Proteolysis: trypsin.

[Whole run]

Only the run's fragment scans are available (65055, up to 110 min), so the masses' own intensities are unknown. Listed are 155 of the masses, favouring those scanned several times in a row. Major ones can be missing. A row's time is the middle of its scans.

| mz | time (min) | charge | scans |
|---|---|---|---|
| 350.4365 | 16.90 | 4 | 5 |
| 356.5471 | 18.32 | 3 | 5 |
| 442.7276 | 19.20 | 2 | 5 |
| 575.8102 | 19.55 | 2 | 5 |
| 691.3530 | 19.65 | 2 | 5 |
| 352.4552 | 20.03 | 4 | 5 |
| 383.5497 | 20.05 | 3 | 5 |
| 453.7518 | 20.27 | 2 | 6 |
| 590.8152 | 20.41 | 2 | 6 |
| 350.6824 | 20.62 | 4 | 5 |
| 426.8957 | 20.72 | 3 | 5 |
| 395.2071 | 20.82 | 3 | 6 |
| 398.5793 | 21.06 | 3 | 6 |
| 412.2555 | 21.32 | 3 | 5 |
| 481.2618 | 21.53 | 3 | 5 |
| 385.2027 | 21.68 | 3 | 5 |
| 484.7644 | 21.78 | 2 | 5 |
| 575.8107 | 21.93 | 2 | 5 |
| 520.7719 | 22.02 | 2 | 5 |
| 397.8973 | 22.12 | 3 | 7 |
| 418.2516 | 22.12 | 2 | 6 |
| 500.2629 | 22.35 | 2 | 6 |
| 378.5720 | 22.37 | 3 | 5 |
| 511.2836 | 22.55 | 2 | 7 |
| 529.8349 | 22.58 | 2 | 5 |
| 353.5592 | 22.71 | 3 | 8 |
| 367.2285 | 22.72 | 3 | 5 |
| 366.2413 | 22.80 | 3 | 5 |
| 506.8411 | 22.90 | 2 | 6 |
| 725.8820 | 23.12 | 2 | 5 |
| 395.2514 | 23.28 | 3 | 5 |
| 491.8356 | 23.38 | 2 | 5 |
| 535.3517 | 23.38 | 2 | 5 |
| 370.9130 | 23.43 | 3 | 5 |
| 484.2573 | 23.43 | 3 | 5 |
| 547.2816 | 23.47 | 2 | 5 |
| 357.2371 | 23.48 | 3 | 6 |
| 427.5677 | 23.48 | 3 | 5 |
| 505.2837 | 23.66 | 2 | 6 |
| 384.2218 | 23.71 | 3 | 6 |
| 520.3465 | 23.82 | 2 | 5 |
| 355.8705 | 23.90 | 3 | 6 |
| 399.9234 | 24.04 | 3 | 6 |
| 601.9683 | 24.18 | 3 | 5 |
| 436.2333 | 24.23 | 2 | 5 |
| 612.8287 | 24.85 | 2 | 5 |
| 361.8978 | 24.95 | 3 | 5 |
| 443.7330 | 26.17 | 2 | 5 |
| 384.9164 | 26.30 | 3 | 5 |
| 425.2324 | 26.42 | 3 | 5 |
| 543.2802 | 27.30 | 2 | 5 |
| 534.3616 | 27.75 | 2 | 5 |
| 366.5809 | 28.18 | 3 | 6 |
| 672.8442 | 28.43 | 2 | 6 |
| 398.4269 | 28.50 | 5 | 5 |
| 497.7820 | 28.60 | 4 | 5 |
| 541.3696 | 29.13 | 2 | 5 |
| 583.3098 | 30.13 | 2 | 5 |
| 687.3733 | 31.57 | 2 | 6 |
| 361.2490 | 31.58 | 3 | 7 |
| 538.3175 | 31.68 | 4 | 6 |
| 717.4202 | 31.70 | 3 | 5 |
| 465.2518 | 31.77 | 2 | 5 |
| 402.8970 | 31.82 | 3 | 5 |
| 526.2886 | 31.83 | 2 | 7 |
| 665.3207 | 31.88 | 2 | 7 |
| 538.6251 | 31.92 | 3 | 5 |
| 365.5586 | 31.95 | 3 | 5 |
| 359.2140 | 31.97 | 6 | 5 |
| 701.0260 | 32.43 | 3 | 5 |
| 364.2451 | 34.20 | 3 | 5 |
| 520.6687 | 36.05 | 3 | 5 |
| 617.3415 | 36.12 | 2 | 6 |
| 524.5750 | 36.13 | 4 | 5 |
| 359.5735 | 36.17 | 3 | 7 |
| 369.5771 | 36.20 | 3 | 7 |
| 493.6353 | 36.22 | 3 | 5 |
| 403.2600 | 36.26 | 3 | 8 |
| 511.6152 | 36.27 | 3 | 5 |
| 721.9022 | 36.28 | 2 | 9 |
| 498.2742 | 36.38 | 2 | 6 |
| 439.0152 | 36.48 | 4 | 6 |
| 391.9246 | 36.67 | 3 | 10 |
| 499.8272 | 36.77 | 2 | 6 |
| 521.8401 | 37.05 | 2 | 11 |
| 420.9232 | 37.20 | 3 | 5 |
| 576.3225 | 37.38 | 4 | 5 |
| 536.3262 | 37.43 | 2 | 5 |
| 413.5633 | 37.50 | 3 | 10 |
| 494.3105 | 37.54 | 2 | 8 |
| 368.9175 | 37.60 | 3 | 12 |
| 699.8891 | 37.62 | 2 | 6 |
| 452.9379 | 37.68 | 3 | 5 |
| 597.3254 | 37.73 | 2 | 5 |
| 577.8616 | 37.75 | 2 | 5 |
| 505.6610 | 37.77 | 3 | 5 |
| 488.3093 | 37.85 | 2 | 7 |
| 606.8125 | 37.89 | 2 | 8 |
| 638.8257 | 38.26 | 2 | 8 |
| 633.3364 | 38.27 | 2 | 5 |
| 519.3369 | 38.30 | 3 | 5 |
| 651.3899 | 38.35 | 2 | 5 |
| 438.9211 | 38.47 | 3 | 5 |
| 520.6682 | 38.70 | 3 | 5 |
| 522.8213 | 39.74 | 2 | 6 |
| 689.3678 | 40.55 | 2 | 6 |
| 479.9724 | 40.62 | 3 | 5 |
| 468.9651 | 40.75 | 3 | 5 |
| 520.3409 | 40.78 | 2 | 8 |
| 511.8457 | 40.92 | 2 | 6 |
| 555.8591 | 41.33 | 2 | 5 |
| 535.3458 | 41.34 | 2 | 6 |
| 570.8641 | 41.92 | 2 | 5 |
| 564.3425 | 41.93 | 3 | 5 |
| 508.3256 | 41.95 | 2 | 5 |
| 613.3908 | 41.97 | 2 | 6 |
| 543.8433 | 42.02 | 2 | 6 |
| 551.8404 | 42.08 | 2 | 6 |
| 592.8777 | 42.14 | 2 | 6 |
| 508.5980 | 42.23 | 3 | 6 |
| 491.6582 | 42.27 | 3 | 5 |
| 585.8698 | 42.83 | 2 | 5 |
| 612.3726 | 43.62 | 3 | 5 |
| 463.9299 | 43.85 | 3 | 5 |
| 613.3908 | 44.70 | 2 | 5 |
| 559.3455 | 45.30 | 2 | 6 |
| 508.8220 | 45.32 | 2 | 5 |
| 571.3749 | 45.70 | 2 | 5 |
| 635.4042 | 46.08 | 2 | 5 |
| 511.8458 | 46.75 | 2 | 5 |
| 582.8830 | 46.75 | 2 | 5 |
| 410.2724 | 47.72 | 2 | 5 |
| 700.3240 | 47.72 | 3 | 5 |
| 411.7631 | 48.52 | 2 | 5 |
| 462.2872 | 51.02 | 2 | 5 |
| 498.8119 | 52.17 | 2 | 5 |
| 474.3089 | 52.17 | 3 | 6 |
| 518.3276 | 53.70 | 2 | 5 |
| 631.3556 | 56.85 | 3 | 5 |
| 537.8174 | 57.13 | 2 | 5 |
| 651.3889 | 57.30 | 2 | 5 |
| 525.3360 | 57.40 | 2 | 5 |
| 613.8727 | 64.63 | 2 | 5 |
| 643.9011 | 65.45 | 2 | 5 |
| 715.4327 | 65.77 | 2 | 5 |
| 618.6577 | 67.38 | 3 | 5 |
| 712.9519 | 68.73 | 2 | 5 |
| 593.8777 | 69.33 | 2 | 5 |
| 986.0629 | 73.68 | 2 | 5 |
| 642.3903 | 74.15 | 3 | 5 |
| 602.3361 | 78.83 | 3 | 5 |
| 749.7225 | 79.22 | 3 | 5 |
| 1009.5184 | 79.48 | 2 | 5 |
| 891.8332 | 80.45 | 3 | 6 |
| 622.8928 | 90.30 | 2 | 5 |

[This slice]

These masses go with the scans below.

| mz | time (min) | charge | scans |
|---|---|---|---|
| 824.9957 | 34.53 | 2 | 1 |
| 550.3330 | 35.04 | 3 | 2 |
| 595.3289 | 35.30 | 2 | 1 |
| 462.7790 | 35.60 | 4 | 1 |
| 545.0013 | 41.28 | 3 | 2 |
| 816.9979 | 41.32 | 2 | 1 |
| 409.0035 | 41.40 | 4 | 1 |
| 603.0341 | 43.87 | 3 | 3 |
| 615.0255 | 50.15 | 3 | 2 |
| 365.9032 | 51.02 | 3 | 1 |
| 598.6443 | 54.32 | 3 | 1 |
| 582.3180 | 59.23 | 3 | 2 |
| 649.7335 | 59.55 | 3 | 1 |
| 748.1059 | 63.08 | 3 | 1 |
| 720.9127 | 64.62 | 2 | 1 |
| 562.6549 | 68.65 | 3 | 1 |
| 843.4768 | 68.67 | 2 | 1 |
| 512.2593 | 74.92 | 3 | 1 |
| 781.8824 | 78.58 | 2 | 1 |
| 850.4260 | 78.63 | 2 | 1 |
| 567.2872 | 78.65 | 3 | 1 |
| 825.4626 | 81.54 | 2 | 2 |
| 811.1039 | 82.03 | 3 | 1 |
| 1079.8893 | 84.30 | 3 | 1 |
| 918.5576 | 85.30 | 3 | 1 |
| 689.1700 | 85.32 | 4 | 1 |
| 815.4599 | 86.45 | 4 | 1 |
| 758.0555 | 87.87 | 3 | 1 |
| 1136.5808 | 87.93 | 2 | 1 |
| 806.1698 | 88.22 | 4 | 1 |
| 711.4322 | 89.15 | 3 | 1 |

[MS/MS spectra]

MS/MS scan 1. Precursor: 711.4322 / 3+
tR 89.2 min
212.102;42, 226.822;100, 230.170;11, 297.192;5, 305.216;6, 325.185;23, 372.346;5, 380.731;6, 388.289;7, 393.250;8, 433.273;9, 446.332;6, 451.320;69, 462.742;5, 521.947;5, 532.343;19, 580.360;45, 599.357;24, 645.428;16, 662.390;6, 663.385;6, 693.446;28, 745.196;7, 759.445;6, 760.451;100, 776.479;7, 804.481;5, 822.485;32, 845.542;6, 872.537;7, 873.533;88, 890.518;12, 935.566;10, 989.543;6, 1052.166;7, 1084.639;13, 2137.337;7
Ion assignments: y1 at 451.320, y2 at 580.360, y3 at 693.446, y4 at 822.485, y5 at 935.566, b1 at 433.273, b2 at 532.343, b3 at 645.428, b4 at 760.451, b5 at 873.533, b7 at 1084.639, y4-H2O at 804.481, a5 at 845.542, int PN at 212.102, int IPN at 325.185, whole tag at 305.216
Candidate: (tmtpro)-QVIDIPNLIELQ(deam)K(tmtpro)
Est. probability: 0.99

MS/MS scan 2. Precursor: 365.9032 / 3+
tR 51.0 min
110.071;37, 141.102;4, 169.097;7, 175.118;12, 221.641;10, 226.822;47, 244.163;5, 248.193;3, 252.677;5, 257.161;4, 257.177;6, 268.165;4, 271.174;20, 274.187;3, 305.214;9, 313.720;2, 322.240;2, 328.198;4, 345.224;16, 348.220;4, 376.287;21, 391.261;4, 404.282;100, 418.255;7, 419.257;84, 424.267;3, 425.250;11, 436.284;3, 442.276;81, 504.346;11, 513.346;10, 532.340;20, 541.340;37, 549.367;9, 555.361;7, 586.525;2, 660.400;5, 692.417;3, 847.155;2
Ion assignments: y1 at 175.118, y2 at 274.187, y3 at 345.224, y4 at 442.276, y4^2 at 221.641, y5 at 555.361, y6 at 692.417, b1 at 404.282, b2 at 541.340, b2^2 at 271.174, y2-NH3 at 257.161, y3-NH3 at 328.198, y4-H2O at 424.267, y4-NH3 at 425.250, a1 at 376.287, a2 at 513.346, int PA-CO at 141.102, int PA at 169.097, int PAV at 268.165, H immonium at 110.071, whole tag at 305.214
Candidate: (tmtpro)-VHLPAVR
Est. probability: 0.99

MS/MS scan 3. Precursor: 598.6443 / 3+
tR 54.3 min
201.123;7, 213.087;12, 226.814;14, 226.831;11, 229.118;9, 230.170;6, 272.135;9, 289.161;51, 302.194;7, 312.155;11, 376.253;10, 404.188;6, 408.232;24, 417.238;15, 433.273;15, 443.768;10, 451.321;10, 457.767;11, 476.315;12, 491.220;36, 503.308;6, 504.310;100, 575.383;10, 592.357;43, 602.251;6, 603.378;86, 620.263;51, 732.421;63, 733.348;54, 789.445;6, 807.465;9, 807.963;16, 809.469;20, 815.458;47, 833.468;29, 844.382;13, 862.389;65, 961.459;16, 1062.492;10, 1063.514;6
Ion assignments: y2 at 289.161, y3 at 404.188, y4 at 491.220, y5 at 620.263, y6 at 733.348, y7 at 862.389, y8 at 961.459, b1 at 376.253, b2 at 433.273, b3 at 504.310, b4 at 603.378, b5 at 732.421, b6 at 833.468, y2-NH3 at 272.135, y5-H2O at 602.251, y7-H2O at 844.382, b6-H2O at 815.458, a3 at 476.315, a4 at 575.383, int TV at 201.123, int VE at 229.118
Candidate: (tmtpro)-AGAVETVELESDNR
Est. probability: 0.99

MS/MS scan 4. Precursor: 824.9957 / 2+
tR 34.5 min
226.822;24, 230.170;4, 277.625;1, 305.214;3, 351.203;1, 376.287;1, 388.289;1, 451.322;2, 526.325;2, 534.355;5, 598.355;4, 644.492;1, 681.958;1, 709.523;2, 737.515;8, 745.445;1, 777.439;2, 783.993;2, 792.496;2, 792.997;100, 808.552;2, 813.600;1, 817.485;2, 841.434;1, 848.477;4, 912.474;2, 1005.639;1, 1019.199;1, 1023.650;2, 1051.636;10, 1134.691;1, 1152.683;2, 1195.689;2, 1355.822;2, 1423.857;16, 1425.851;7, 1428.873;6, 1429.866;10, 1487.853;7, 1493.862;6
Ion assignments: y1 at 451.322, y2 at 598.355, y5 at 841.434, y6 at 912.474, b1 at 737.515, b2 at 808.552, b5 at 1051.636, b5^2 at 526.325, y2-CH4SO at 534.355, y5-CH4SO at 777.439, y6-CH4SO at 848.477, a1 at 709.523, precursor-CH4SO^2 at 792.997, whole tag at 305.214
Candidate: (tmtpro)-K(tmtpro)AGADM(ox)K(tmtpro)
Est. probability: 0.90

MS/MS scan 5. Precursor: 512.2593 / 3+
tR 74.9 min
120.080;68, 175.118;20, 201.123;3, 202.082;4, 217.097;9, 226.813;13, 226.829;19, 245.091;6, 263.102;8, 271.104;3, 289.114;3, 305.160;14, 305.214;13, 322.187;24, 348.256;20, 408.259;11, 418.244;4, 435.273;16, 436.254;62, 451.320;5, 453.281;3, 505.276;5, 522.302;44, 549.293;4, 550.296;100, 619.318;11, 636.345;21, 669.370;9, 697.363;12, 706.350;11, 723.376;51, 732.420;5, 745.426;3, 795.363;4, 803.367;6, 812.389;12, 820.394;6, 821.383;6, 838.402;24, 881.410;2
Ion assignments: y1 at 175.118, y2 at 322.187, y3 at 435.273, y4 at 522.302, y5 at 636.345, y6 at 723.376, y7 at 838.402, b1 at 436.254, b2 at 550.296, b3 at 697.363, b4 at 812.389, y2-NH3 at 305.160, y3-NH3 at 418.244, y4-NH3 at 505.276, y5-NH3 at 619.318, y6-NH3 at 706.350, y7-H2O at 820.394, y7-NH3 at 821.383, b4-NH3 at 795.363, b5-H2O at 881.410, a1 at 408.259, a3 at 669.370, int SL at 201.123, int SN at 202.082, int FD at 263.102, int SNS-H2O at 271.104, int SNS at 289.114, F immonium at 120.080, whole tag at 305.214
Candidate: (tmtpro)-MNFDSNSLFR
Est. probability: 0.99

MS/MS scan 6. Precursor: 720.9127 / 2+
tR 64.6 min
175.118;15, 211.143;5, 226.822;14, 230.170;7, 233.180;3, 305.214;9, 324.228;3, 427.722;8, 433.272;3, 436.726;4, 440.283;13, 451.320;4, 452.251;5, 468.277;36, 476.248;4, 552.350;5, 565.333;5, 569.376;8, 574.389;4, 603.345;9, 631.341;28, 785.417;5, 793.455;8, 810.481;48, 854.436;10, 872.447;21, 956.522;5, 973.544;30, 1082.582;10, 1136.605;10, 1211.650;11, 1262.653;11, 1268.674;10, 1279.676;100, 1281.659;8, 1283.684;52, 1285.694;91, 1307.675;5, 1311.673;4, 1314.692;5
Ion assignments: y1 at 175.118, y5 at 569.376, y8 at 810.481, y9 at 973.544, b1 at 468.277, b2 at 631.341, b4 at 785.417, b5 at 872.447, b7 at 1082.582, y5-NH3 at 552.350, y8-NH3 at 793.455, y9-NH3 at 956.522, b5-H2O at 854.436, a1 at 440.283, a2 at 603.345, int PLI at 324.228, int PGSPL at 452.251, int PGSPLI at 565.333, whole tag at 305.214
Candidate: (tmtpro)-YYPGSPLIAR
Est. probability: 0.99

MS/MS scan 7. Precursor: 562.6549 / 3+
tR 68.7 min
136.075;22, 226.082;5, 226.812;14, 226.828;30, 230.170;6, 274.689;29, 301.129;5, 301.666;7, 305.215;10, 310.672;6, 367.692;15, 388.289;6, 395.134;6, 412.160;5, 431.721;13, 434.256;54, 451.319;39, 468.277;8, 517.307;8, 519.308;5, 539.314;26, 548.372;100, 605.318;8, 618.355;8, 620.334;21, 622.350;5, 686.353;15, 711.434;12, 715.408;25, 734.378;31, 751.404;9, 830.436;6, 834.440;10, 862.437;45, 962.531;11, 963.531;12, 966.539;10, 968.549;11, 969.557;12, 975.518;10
Ion assignments: y1 at 451.319, y2 at 548.372, y2^2 at 274.689, y3 at 711.434, b1 at 434.256, b2 at 620.334, b3 at 734.378, b4 at 862.437, b5 at 975.518, y5-NH3^2 at 468.277, a4 at 834.440, int WN at 301.129, Y immonium at 136.075, whole tag at 305.215
Candidate: (tmtpro)-EWNQLYPK(tmtpro)
Est. probability: 0.99

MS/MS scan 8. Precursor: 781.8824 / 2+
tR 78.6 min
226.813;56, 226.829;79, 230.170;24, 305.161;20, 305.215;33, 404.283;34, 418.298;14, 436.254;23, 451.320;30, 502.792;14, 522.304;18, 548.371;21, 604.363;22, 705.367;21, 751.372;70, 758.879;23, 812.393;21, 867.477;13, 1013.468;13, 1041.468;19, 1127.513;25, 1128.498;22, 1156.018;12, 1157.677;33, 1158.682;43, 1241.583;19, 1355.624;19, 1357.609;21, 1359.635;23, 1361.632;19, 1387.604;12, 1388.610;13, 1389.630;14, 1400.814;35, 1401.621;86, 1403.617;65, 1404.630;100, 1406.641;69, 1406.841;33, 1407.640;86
Relative to scan 5, this peptide measures about 27.99 Da heavier. Shared peaks include that scan's b1, b4 and y4. Moved by the same mass: scan 5's y6 to 751.372.
Ion assignments: y4 at 522.304, y6 at 751.372, y8 at 1013.468, y9 at 1127.513, b1 at 436.254, b4 at 812.393, b6 at 1041.468, b7 at 1128.498, b8 at 1241.583, y2-NH3 at 305.161, whole tag at 305.215
Candidate: (tmtpro)-MNFDS(fo)NSLFR
Est. probability: 0.85

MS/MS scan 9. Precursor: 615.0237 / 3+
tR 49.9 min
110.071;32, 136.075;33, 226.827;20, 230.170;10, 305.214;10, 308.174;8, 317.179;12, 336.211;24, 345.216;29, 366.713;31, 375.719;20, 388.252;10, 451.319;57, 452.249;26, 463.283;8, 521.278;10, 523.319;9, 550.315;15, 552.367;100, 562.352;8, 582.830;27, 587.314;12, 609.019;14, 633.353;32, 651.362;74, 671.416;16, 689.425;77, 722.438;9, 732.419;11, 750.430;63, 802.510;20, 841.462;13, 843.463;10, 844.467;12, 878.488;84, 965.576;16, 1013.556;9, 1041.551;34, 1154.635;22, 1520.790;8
Ion assignments: y1 at 451.319, y2 at 552.367, y3 at 689.425, y3^2 at 345.216, y4 at 802.510, y5 at 965.576, b2 at 463.283, b3 at 550.315, b4 at 651.362, b5 at 750.430, b6 at 878.488, b7 at 1041.551, b8 at 1154.635, y3-H2O at 671.416, y3-H2O^2 at 336.211, b4-H2O at 633.353, b5-H2O at 732.419, a5 at 722.438, a7 at 1013.556, precursor-H2O^3 at 609.019, H immonium at 110.071, Y immonium at 136.075, whole tag at 305.214
Candidate: (tmtpro)-GTSTVQYLHTK(tmtpro)
Est. probability: 0.99

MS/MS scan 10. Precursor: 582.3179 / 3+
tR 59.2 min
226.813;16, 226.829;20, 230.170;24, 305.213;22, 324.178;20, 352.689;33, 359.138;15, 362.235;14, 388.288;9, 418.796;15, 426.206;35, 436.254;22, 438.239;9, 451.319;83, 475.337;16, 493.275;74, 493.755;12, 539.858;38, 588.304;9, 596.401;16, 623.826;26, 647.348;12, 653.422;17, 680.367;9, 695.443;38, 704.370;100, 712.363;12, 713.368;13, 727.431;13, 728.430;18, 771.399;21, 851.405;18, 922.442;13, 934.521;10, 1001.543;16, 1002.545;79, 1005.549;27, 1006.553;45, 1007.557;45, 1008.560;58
Ion assignments: y1 at 451.319, y3 at 695.443, b1 at 362.235, b2 at 493.275, b4 at 647.348, b5 at 704.370, b6 at 851.405, b7 at 922.442, int PGGM(ox) at 359.138, whole tag at 305.213
Candidate: (tmtpro)-GMPGGM(ox)AQLMK(tmtpro)
Est. probability: 0.99

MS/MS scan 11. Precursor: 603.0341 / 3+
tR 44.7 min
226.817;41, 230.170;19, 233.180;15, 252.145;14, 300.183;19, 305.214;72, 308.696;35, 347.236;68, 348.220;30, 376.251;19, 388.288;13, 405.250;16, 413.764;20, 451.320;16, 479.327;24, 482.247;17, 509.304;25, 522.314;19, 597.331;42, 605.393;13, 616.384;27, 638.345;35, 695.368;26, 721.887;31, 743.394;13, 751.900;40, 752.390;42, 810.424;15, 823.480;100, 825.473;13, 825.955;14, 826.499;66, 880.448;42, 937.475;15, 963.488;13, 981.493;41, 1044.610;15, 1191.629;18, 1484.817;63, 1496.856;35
Ion assignments: y1 at 451.320, b1 at 376.251, b5 at 810.424, whole tag at 305.214
Candidate: (tmtpro)-AGVYDK(tmtpro)NK(tmtpro)
Est. probability: 0.90

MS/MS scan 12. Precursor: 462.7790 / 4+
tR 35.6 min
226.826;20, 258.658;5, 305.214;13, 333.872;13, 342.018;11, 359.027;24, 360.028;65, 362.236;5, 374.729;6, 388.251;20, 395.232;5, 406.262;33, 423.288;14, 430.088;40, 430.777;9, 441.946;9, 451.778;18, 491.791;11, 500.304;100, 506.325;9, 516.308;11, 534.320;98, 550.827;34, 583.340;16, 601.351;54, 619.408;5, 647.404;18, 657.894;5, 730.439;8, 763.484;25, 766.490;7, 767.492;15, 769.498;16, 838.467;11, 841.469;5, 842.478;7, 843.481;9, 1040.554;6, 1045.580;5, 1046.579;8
Ion assignments: y5^2 at 451.778, y6^2 at 500.304, y6^3 at 333.872, y7^2 at 550.827, y8^2 at 601.351, y9^2 at 657.894, b1 at 406.262, b2 at 534.320, b3 at 647.404, y6-NH3^2 at 491.791, b2-H2O at 516.308, b4-H2O at 730.439, a2 at 506.325, a3 at 619.408, whole tag at 305.214
Candidate: (tmtpro)-TQITTPSAHK(tmtpro)R
Est. probability: 0.99

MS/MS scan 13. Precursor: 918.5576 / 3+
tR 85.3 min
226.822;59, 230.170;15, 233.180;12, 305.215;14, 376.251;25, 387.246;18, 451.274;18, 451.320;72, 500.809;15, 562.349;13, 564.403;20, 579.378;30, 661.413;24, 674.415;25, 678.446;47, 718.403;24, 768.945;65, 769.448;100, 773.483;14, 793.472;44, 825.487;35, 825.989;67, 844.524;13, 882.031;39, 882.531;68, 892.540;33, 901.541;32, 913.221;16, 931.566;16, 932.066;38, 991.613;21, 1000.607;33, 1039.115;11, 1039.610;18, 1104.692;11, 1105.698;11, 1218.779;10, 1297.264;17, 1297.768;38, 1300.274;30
Ion assignments: y1 at 451.320, y2 at 564.403, y3 at 678.446, y4 at 793.472, y5 at 892.540, y6 at 991.613, y7 at 1104.692, b1 at 376.251, b4 at 718.403, b9^2 at 768.945, b10^2 at 825.487, b11^2 at 882.031, b12^2 at 931.566, y3-NH3 at 661.413, whole tag at 305.215, b9^2 isotope at 769.448, b10^2 isotope at 825.989, b11^2 isotope at 882.531, y7 isotope at 1105.698
Candidate: (tmtpro)-ALNDK(tmtpro)GITDILVVDNLK(tmtpro)
Est. probability: 0.99

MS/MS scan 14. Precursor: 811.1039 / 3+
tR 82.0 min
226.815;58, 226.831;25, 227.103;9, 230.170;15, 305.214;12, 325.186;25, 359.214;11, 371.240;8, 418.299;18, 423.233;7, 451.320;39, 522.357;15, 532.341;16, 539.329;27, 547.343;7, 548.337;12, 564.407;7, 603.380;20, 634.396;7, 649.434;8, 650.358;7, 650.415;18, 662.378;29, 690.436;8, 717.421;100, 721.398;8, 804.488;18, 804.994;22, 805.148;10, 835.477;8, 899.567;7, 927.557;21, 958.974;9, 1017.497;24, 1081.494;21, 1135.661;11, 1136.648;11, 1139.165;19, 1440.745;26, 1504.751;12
Ion assignments: y3 at 423.233, y9 at 1081.494, y13 at 1504.751, b1 at 418.299, b2 at 532.341, b3 at 603.380, b4 at 717.421, b6 at 927.557, y9-CH4SO at 1017.497, y13-CH4SO at 1440.745, a6 at 899.567, int NPI at 325.186, int PIPVQV at 634.396, whole tag at 305.214
Candidate: (tmtpro)-LNANPIPVQVPIGM(ox)EDTFR
Est. probability: 0.90

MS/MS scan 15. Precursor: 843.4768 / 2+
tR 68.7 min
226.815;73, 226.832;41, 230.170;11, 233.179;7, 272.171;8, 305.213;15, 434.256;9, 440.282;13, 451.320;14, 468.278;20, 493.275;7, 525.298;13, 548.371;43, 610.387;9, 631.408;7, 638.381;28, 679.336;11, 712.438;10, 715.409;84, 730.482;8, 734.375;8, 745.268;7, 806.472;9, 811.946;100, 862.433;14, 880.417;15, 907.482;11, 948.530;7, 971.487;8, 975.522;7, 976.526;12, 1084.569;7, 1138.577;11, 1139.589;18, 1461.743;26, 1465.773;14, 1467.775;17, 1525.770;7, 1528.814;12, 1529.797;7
The same neutral mass as scan 7, at another charge and at about the same time. Recurring here: scan 7's b1, b3, b4, b5, y1 and y2.
Ion assignments: y1 at 451.320, y2 at 548.371, b1 at 434.256, b3 at 734.375, b4 at 862.433, b5 at 975.522, b6 at 1138.577, y5-NH3^2 at 468.278, y6-NH3^2 at 525.298, whole tag at 305.213
Candidate: (tmtpro)-EWNQLYPK(tmtpro)
Est. probability: 0.99

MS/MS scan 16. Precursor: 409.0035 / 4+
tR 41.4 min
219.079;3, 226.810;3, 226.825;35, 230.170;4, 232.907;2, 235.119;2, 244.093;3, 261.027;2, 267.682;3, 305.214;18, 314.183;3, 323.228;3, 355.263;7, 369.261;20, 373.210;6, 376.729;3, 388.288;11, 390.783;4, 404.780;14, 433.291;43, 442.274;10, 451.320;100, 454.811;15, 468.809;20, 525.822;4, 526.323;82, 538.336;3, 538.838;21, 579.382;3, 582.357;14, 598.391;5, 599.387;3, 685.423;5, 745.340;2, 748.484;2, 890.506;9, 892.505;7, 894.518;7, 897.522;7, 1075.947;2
Against scan 4, this peptide measures about 15.99 Da lighter. Recurring here: scan 4's b5^2 and y1. Moved by the same mass: that scan's y2 to 582.357.
Ion assignments: y1 at 451.320, y2 at 582.357, b1^2 at 369.261, b2^2 at 404.780, b3^2 at 433.291, b4^2 at 468.809, b5^2 at 526.323, int GAD at 244.093, whole tag at 305.214
Candidate: (tmtpro)-K(tmtpro)AGADMK(tmtpro)
Est. probability: 0.99

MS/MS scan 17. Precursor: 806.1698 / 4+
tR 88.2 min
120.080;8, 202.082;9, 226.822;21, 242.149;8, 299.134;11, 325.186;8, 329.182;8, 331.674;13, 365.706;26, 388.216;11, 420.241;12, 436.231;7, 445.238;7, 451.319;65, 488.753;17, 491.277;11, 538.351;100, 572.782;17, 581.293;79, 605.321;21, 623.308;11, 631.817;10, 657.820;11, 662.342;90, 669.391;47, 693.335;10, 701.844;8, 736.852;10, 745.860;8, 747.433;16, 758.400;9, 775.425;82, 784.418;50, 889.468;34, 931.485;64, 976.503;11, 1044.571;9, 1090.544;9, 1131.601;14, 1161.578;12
Ion assignments: y1 at 451.319, y2 at 538.351, y3 at 669.391, y4 at 784.418, y5 at 931.485, y6 at 1044.571, y7 at 1131.601, b1 at 420.241, b2 at 491.277, b3 at 605.321, b4 at 662.342, b5 at 775.425, b6 at 889.468, b7 at 976.503, b8 at 1090.544, b9 at 1161.578, b5-NH3 at 758.400, a5 at 747.433, int NS at 202.082, int LQ at 242.149, int SLQ at 329.182, F immonium at 120.080
Candidate: (tmtpro)-DANGINSNATSASLQLTQSIFDMSK(tmtpro)
Est. probability: 0.99

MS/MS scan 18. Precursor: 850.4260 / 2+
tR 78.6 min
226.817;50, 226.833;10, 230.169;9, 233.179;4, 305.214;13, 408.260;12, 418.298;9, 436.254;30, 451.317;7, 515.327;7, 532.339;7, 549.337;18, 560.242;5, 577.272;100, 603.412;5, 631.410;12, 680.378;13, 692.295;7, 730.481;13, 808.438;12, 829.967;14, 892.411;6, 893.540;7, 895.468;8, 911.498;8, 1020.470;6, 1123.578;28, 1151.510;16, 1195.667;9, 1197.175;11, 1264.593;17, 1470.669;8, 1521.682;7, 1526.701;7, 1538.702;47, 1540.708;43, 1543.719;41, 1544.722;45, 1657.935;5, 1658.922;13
Ion assignments: y4 at 577.272, y5 at 692.295, y7 at 892.411, y8 at 1020.470, y9 at 1151.510, y10 at 1264.593, b1 at 436.254, b2 at 549.337, b3 at 680.378, b4 at 808.438, b5 at 895.468, b7 at 1123.578, y4-NH3 at 560.242, a1 at 408.260, whole tag at 305.214
Candidate: (tmtpro)-MIMQSIDWSER
Est. probability: 0.99
Probable second peptide in the scan: (tmtpro)-INVVYPGK(tmtpro)GEELEILNR [z=3] - y4 at 515.327, b2 at 532.339, b3 at 631.410, b4 at 730.481, b5 at 893.540

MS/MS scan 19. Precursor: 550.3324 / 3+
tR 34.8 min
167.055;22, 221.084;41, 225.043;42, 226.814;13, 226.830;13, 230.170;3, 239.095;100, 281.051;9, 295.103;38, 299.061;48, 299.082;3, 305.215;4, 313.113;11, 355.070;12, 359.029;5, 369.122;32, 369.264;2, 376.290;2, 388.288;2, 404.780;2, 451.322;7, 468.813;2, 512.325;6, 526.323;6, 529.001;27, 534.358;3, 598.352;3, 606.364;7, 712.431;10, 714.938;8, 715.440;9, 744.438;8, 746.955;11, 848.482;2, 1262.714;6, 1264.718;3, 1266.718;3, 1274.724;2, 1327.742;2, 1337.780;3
The same neutral mass as scan 4, at another charge and at about the same time. Shared peaks include scan 4's b5^2, y1 and y2.
Ion assignments: y1 at 451.322, y2 at 598.352, b1^2 at 369.264, b2^2 at 404.780, b4^2 at 468.813, b5^2 at 526.323, y2-CH4SO at 534.358, y6-CH4SO at 848.482, precursor-CH4SO^3 at 529.001, whole tag at 305.215
Candidate: (tmtpro)-K(tmtpro)AGADM(ox)K(tmtpro)
Est. probability: 0.90

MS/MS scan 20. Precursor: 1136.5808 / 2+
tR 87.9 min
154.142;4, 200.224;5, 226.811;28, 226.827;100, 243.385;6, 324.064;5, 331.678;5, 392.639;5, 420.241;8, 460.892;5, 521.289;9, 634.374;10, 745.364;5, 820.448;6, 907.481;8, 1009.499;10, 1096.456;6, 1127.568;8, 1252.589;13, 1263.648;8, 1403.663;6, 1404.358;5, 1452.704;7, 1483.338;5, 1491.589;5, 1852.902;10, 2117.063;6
Ion assignments: y9 at 1009.499, y12 at 1252.589, y14 at 1452.704, y17 at 1852.902, b1 at 420.241, b2 at 521.289, b3 at 634.374, b4 at 820.448, b5 at 907.481, b9 at 1263.648, precursor-H2O^2 at 1127.568
Candidate: (tmtpro)-DTLWSLGADLYQSANTGR
Est. probability: 0.90

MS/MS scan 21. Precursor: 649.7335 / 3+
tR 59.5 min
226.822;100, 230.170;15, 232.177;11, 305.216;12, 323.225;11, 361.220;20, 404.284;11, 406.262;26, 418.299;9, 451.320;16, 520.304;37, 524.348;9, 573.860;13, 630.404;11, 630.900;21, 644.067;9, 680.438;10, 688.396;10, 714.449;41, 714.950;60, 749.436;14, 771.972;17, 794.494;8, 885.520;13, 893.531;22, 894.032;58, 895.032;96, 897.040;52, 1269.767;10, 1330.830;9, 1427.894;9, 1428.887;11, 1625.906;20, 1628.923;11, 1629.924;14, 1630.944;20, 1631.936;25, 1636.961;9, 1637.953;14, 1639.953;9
Ion assignments: y3 at 361.220, y6 at 688.396, y9 at 1330.830, y10 at 1427.894, y10^2 at 714.449, b1 at 406.262, b2 at 520.304, b5^2 at 573.860, b6^2 at 630.404, precursor-NH3^3 at 644.067, whole tag at 305.216, y10^2 isotope at 714.950, y10 isotope at 1428.887
Candidate: (tmtpro)-TNPPK(tmtpro)IVVEVSR
Est. probability: 0.99

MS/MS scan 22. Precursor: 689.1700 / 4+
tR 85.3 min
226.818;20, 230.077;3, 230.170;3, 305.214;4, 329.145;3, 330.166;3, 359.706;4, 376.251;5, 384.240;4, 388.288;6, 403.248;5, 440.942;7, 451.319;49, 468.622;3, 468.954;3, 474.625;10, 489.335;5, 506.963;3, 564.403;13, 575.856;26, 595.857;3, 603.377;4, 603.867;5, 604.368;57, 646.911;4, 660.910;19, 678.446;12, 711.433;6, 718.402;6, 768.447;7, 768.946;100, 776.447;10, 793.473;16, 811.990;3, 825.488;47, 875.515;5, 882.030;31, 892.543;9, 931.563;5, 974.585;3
The same neutral mass as scan 13, in a different charge state and at about the same time. Recurring here: scan 13's b10^2, b11^2, b12^2, y1, y2, y3, y4 and y5.
Ion assignments: y1 at 451.319, y2 at 564.403, y3 at 678.446, y4 at 793.473, y5 at 892.543, b1 at 376.251, b2 at 489.335, b3 at 603.377, b4 at 718.402, b5^2 at 575.856, b6^2 at 604.368, b7^2 at 660.910, b8^2 at 711.433, b9^2 at 768.946, b10^2 at 825.488, b11^2 at 882.030, b12^2 at 931.563, y4-NH3 at 776.447, y5-NH3 at 875.515, y6-NH3 at 974.585, b6-NH3^2 at 595.857, int ND at 230.077, int VDN at 329.145, int ITD at 330.166, whole tag at 305.214
Candidate: (tmtpro)-ALNDK(tmtpro)GITDILVVDNLK(tmtpro)
Est. probability: 0.99

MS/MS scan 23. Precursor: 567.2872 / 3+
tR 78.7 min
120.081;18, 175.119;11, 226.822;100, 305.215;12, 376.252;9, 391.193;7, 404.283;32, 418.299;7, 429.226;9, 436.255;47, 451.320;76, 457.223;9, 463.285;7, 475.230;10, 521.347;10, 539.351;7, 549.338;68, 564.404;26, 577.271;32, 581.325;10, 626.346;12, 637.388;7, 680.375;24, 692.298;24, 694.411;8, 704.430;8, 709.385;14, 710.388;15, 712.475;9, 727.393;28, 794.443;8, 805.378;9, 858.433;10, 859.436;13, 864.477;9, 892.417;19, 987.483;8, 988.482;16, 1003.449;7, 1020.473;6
The same neutral mass as scan 18, at another charge and at about the same time. The peaks in common include that scan's b1, b2, b3, y4, y5, y7 and y8.
Ion assignments: y1 at 175.119, y3 at 391.193, y4 at 577.271, y5 at 692.298, y6 at 805.378, y7 at 892.417, y8 at 1020.473, b1 at 436.255, b2 at 549.338, b3 at 680.375, y8-NH3 at 1003.449, a2 at 521.347, whole tag at 305.215
Candidate: (tmtpro)-MIMQSIDWSER
Est. probability: 0.99
Probable second peptide in the scan: (tmtpro)-ASYTMEFLK(tmtpro) [z=3] - y1 at 451.320, b2 at 463.285, y2 at 564.404, b3 at 626.346, b4 at 727.393, b5 at 858.433, b6 at 987.483

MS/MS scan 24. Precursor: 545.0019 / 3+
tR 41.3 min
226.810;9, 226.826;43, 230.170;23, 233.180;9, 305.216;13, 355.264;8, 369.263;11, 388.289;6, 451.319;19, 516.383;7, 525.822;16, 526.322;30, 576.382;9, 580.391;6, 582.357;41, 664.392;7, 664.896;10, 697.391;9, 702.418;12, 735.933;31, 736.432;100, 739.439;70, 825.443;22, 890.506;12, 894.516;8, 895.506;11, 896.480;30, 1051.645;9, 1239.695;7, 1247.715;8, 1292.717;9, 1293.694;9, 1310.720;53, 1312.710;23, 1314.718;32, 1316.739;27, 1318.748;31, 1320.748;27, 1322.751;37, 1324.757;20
The same neutral mass as scan 16, in a different charge state and at about the same time. Recurring here: scan 16's b1^2, b5^2, y1 and y2.
Ion assignments: y1 at 451.319, y2 at 582.357, y3 at 697.391, y5 at 825.443, y6 at 896.480, b1^2 at 369.263, b5 at 1051.645, b5^2 at 526.322, whole tag at 305.216
Candidate: (tmtpro)-K(tmtpro)AGADMK(tmtpro)
Est. probability: 0.99

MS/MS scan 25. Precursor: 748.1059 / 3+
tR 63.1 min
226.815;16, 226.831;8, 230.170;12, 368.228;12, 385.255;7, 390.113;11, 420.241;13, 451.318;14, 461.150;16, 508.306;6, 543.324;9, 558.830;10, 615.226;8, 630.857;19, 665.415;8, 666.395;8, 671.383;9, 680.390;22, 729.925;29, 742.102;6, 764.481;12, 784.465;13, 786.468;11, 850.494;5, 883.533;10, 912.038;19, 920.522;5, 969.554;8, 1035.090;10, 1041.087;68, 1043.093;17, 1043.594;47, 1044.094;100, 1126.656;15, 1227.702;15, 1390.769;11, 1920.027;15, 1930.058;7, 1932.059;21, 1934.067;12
Ion assignments: y3 at 385.255, y5 at 543.324, y6 at 671.383, y7 at 784.465, y8 at 883.533, y11 at 1126.656, y12 at 1227.702, y13 at 1390.769, y14^2 at 912.038, b1 at 420.241, b3^2 at 508.306, b4^2 at 558.830, b6^2 at 630.857, b7^2 at 680.390, b8^2 at 729.925, b9^2 at 786.468, b10^2 at 850.494, y3-NH3 at 368.228, b12-H2O^2 at 920.522, precursor-H2O^3 at 742.102
Candidate: (tmtpro)-DK(tmtpro)YTGSVVLQSAPLR
Est. probability: 0.99

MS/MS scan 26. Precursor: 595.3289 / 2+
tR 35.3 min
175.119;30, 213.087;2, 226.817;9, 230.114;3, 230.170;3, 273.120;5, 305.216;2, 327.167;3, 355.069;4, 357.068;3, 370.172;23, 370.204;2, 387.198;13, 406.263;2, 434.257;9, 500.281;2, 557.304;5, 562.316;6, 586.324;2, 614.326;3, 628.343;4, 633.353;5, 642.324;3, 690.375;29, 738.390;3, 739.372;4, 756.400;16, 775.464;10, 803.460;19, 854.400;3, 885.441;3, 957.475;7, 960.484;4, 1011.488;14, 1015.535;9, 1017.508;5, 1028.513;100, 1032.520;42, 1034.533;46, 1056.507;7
Ion assignments: y1 at 175.119, y3 at 387.198, y4 at 500.281, y5 at 557.304, y6 at 628.343, y7 at 756.400, b1 at 434.257, b2 at 562.316, b3 at 633.353, b4 at 690.375, b5 at 803.460, b7 at 1015.535, y2-NH3 at 273.120, y3-NH3 at 370.172, y7-H2O at 738.390, y7-NH3 at 739.372, a1 at 406.263, a5 at 775.464, precursor-H2O^2 at 586.324, int PD at 213.087, whole tag at 305.216
Candidate: (tmtpro)-EQAGIPDR
Est. probability: 0.99

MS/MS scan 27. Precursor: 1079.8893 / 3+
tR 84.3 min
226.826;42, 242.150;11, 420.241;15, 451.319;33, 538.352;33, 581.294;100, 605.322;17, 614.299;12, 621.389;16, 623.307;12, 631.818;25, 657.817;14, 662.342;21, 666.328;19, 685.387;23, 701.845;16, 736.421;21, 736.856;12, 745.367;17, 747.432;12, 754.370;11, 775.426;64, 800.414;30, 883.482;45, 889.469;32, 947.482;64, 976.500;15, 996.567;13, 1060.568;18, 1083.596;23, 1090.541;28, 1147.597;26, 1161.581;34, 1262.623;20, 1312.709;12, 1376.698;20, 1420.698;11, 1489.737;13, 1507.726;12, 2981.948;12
Relative to scan 17, the neutral mass is about 16.00 Da heavier. The peaks in common include scan 17's b4, b5, b6, b7, b8, b9, y1 and y2. Shifted by that mass: that scan's y3 to 685.387, y4 to 800.414, y5 to 947.482, y6 to 1060.568, y7 to 1147.597.
Ion assignments: y1 at 451.319, y2 at 538.352, y3 at 685.387, y4 at 800.414, y5 at 947.482, y6 at 1060.568, y7 at 1147.597, y9 at 1376.698, b1 at 420.241, b3 at 605.322, b4 at 662.342, b5 at 775.426, b6 at 889.469, b7 at 976.500, b8 at 1090.541, b9 at 1161.581, b10 at 1262.623, b12 at 1420.698, b13 at 1507.726, y3-CH4SO at 621.389, y5-CH4SO at 883.482, y6-CH4SO at 996.567, y7-CH4SO at 1083.596, y9-CH4SO at 1312.709, a5 at 747.432, int LQ at 242.150
Candidate: (tmtpro)-DANGINSNATSASLQLTQSIFDM(ox)SK(tmtpro)
Est. probability: 0.99

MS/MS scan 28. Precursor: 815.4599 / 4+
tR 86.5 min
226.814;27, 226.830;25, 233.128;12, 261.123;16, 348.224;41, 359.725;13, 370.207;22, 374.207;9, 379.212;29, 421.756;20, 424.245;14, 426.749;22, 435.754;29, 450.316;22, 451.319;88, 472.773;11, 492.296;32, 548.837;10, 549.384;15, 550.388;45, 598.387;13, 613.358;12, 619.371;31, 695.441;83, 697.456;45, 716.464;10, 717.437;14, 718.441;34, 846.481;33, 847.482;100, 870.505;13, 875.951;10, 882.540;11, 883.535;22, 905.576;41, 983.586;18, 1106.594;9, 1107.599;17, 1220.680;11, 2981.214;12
Ion assignments: y1 at 451.319, y2 at 598.387, y3 at 695.441, y3^2 at 348.224, y5 at 905.576, b4^2 at 379.212, b5 at 870.505, b5^2 at 435.754, b6 at 983.586, b6^2 at 492.296, b7^2 at 548.837, b8^2 at 613.358, b4-H2O^2 at 370.207, b5-H2O^2 at 426.749
Candidate: (tmtpro)-HVDTILLENGTLNLTDQTAPLPFK(tmtpro)
Est. probability: 0.90
Probable second peptide in the scan: (tmtpro)-SGAVVEPYLSEQWFVK(tmtpro) [z=3] - y2 at 550.388, b4 at 619.371, y3 at 697.456, b5 at 718.441, b6 at 847.482, y4 at 883.535, b8 at 1107.599, b9 at 1220.680

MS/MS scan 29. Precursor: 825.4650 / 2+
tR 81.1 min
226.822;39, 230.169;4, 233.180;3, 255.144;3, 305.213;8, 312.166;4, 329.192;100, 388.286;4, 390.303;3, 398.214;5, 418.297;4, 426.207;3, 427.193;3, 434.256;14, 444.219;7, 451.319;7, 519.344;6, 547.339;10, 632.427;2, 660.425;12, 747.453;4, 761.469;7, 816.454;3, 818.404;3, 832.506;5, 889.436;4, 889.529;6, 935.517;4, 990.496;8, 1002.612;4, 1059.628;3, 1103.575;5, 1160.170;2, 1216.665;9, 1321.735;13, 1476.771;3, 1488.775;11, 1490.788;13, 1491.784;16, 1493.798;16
Ion assignments: y3 at 329.192, y4 at 444.219, y10 at 990.496, y11 at 1103.575, y12 at 1216.665, b1 at 434.256, b2 at 547.339, b3 at 660.425, b4 at 761.469, b5 at 832.506, b6 at 889.529, b7 at 1002.612, b8 at 1059.628, b10 at 1321.735, y2-NH3 at 255.144, y3-NH3 at 312.166, y4-H2O at 426.207, y4-NH3 at 427.193, a2 at 519.344, a3 at 632.427, precursor-H2O^2 at 816.454, whole tag at 305.213
Candidate: (tmtpro)-ELLTAGLGFN(deam)GPR
Est. probability: 0.99

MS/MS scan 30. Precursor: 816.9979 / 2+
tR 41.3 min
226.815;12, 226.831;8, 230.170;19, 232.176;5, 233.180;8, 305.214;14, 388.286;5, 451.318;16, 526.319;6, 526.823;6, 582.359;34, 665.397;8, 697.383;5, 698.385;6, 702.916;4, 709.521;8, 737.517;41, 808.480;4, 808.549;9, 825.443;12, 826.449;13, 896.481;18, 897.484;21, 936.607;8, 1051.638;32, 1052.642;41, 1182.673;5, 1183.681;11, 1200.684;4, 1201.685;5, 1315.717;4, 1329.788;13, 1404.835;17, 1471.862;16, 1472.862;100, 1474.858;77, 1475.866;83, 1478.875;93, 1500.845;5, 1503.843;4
The same neutral mass as scan 24, at another charge and at about the same time. The peaks in common include that scan's b5, b5^2, y1, y2, y3, y5 and y6.
Ion assignments: y1 at 451.318, y2 at 582.359, y3 at 697.383, y5 at 825.443, y6 at 896.481, b1 at 737.517, b2 at 808.549, b4 at 936.607, b5 at 1051.638, b5^2 at 526.319, b6 at 1182.673, a1 at 709.521, precursor-NH3^2 at 808.480, whole tag at 305.214, b5^2 isotope at 526.823, b5 isotope at 1052.642
Candidate: (tmtpro)-K(tmtpro)AGADMK(tmtpro)
Est. probability: 0.99

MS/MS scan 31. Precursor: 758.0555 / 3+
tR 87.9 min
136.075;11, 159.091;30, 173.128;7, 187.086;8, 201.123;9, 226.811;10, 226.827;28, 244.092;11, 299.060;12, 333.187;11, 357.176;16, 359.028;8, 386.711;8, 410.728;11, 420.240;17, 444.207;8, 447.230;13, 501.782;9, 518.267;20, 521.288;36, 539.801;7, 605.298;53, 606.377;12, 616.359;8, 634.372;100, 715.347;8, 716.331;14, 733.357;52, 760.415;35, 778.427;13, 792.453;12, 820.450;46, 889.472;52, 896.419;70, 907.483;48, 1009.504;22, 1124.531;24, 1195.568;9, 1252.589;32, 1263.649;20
Same neutral mass as scan 20, in a different charge state and at about the same time. Shared peaks include scan 20's b1, b2, b3, b4, b5, b9, y9 and y12.
Ion assignments: y3 at 333.187, y4 at 447.230, y5 at 518.267, y6 at 605.298, y7 at 733.357, y8 at 896.419, y9 at 1009.504, y10 at 1124.531, y11 at 1195.568, y12 at 1252.589, b1 at 420.240, b2 at 521.288, b3 at 634.372, b4 at 820.450, b5 at 907.483, b9 at 1263.649, y7-H2O at 715.347, y7-NH3 at 716.331, b3-H2O at 616.359, b5-H2O at 889.472, a3 at 606.377, a4 at 792.453, int SL-CO at 173.128, int SL at 201.123, int GAD at 244.092, int LGAD at 357.176, Y immonium at 136.075, W immonium at 159.091
Candidate: (tmtpro)-DTLWSLGADLYQSANTGR
Est. probability: 0.99

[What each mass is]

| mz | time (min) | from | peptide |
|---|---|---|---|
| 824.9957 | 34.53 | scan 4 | (tmtpro)-K(tmtpro)AGADM(ox)K(tmtpro) |
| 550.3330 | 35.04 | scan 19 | (tmtpro)-K(tmtpro)AGADM(ox)K(tmtpro) |
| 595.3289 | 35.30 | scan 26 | (tmtpro)-EQAGIPDR |
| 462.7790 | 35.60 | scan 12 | (tmtpro)-TQITTPSAHK(tmtpro)R |
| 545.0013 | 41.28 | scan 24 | (tmtpro)-K(tmtpro)AGADMK(tmtpro) |
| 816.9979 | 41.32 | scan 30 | (tmtpro)-K(tmtpro)AGADMK(tmtpro) |
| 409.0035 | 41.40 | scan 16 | (tmtpro)-K(tmtpro)AGADMK(tmtpro) |
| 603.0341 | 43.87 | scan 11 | (tmtpro)-AGVYDK(tmtpro)NK(tmtpro) |
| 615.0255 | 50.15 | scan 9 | (tmtpro)-GTSTVQYLHTK(tmtpro) |
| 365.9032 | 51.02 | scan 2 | (tmtpro)-VHLPAVR |
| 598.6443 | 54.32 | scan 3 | (tmtpro)-AGAVETVELESDNR |
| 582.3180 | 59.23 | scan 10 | (tmtpro)-GMPGGM(ox)AQLMK(tmtpro) |
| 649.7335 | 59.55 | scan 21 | (tmtpro)-TNPPK(tmtpro)IVVEVSR |
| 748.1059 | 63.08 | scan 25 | (tmtpro)-DK(tmtpro)YTGSVVLQSAPLR |
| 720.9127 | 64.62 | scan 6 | (tmtpro)-YYPGSPLIAR |
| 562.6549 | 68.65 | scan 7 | (tmtpro)-EWNQLYPK(tmtpro) |
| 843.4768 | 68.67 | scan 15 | (tmtpro)-EWNQLYPK(tmtpro) |
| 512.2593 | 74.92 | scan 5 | (tmtpro)-MNFDSNSLFR |
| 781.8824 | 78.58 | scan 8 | (tmtpro)-MNFDS(fo)NSLFR |
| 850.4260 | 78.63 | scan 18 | (tmtpro)-MIMQSIDWSER |
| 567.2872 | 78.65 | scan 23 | (tmtpro)-MIMQSIDWSER |
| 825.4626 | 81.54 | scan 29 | (tmtpro)-ELLTAGLGFN(deam)GPR |
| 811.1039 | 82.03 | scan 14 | (tmtpro)-LNANPIPVQVPIGM(ox)EDTFR |
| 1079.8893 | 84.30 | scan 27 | (tmtpro)-DANGINSNATSASLQLTQSIFDM(ox)SK(tmtpro) |
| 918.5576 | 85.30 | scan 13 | (tmtpro)-ALNDK(tmtpro)GITDILVVDNLK(tmtpro) |
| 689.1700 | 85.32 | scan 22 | (tmtpro)-ALNDK(tmtpro)GITDILVVDNLK(tmtpro) |
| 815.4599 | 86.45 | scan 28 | (tmtpro)-HVDTILLENGTLNLTDQTAPLPFK(tmtpro) |
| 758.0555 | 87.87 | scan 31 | (tmtpro)-DTLWSLGADLYQSANTGR |
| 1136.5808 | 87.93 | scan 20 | (tmtpro)-DTLWSLGADLYQSANTGR |
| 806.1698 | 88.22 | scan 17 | (tmtpro)-DANGINSNATSASLQLTQSIFDMSK(tmtpro) |
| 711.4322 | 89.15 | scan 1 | (tmtpro)-QVIDIPNLIELQ(deam)K(tmtpro) |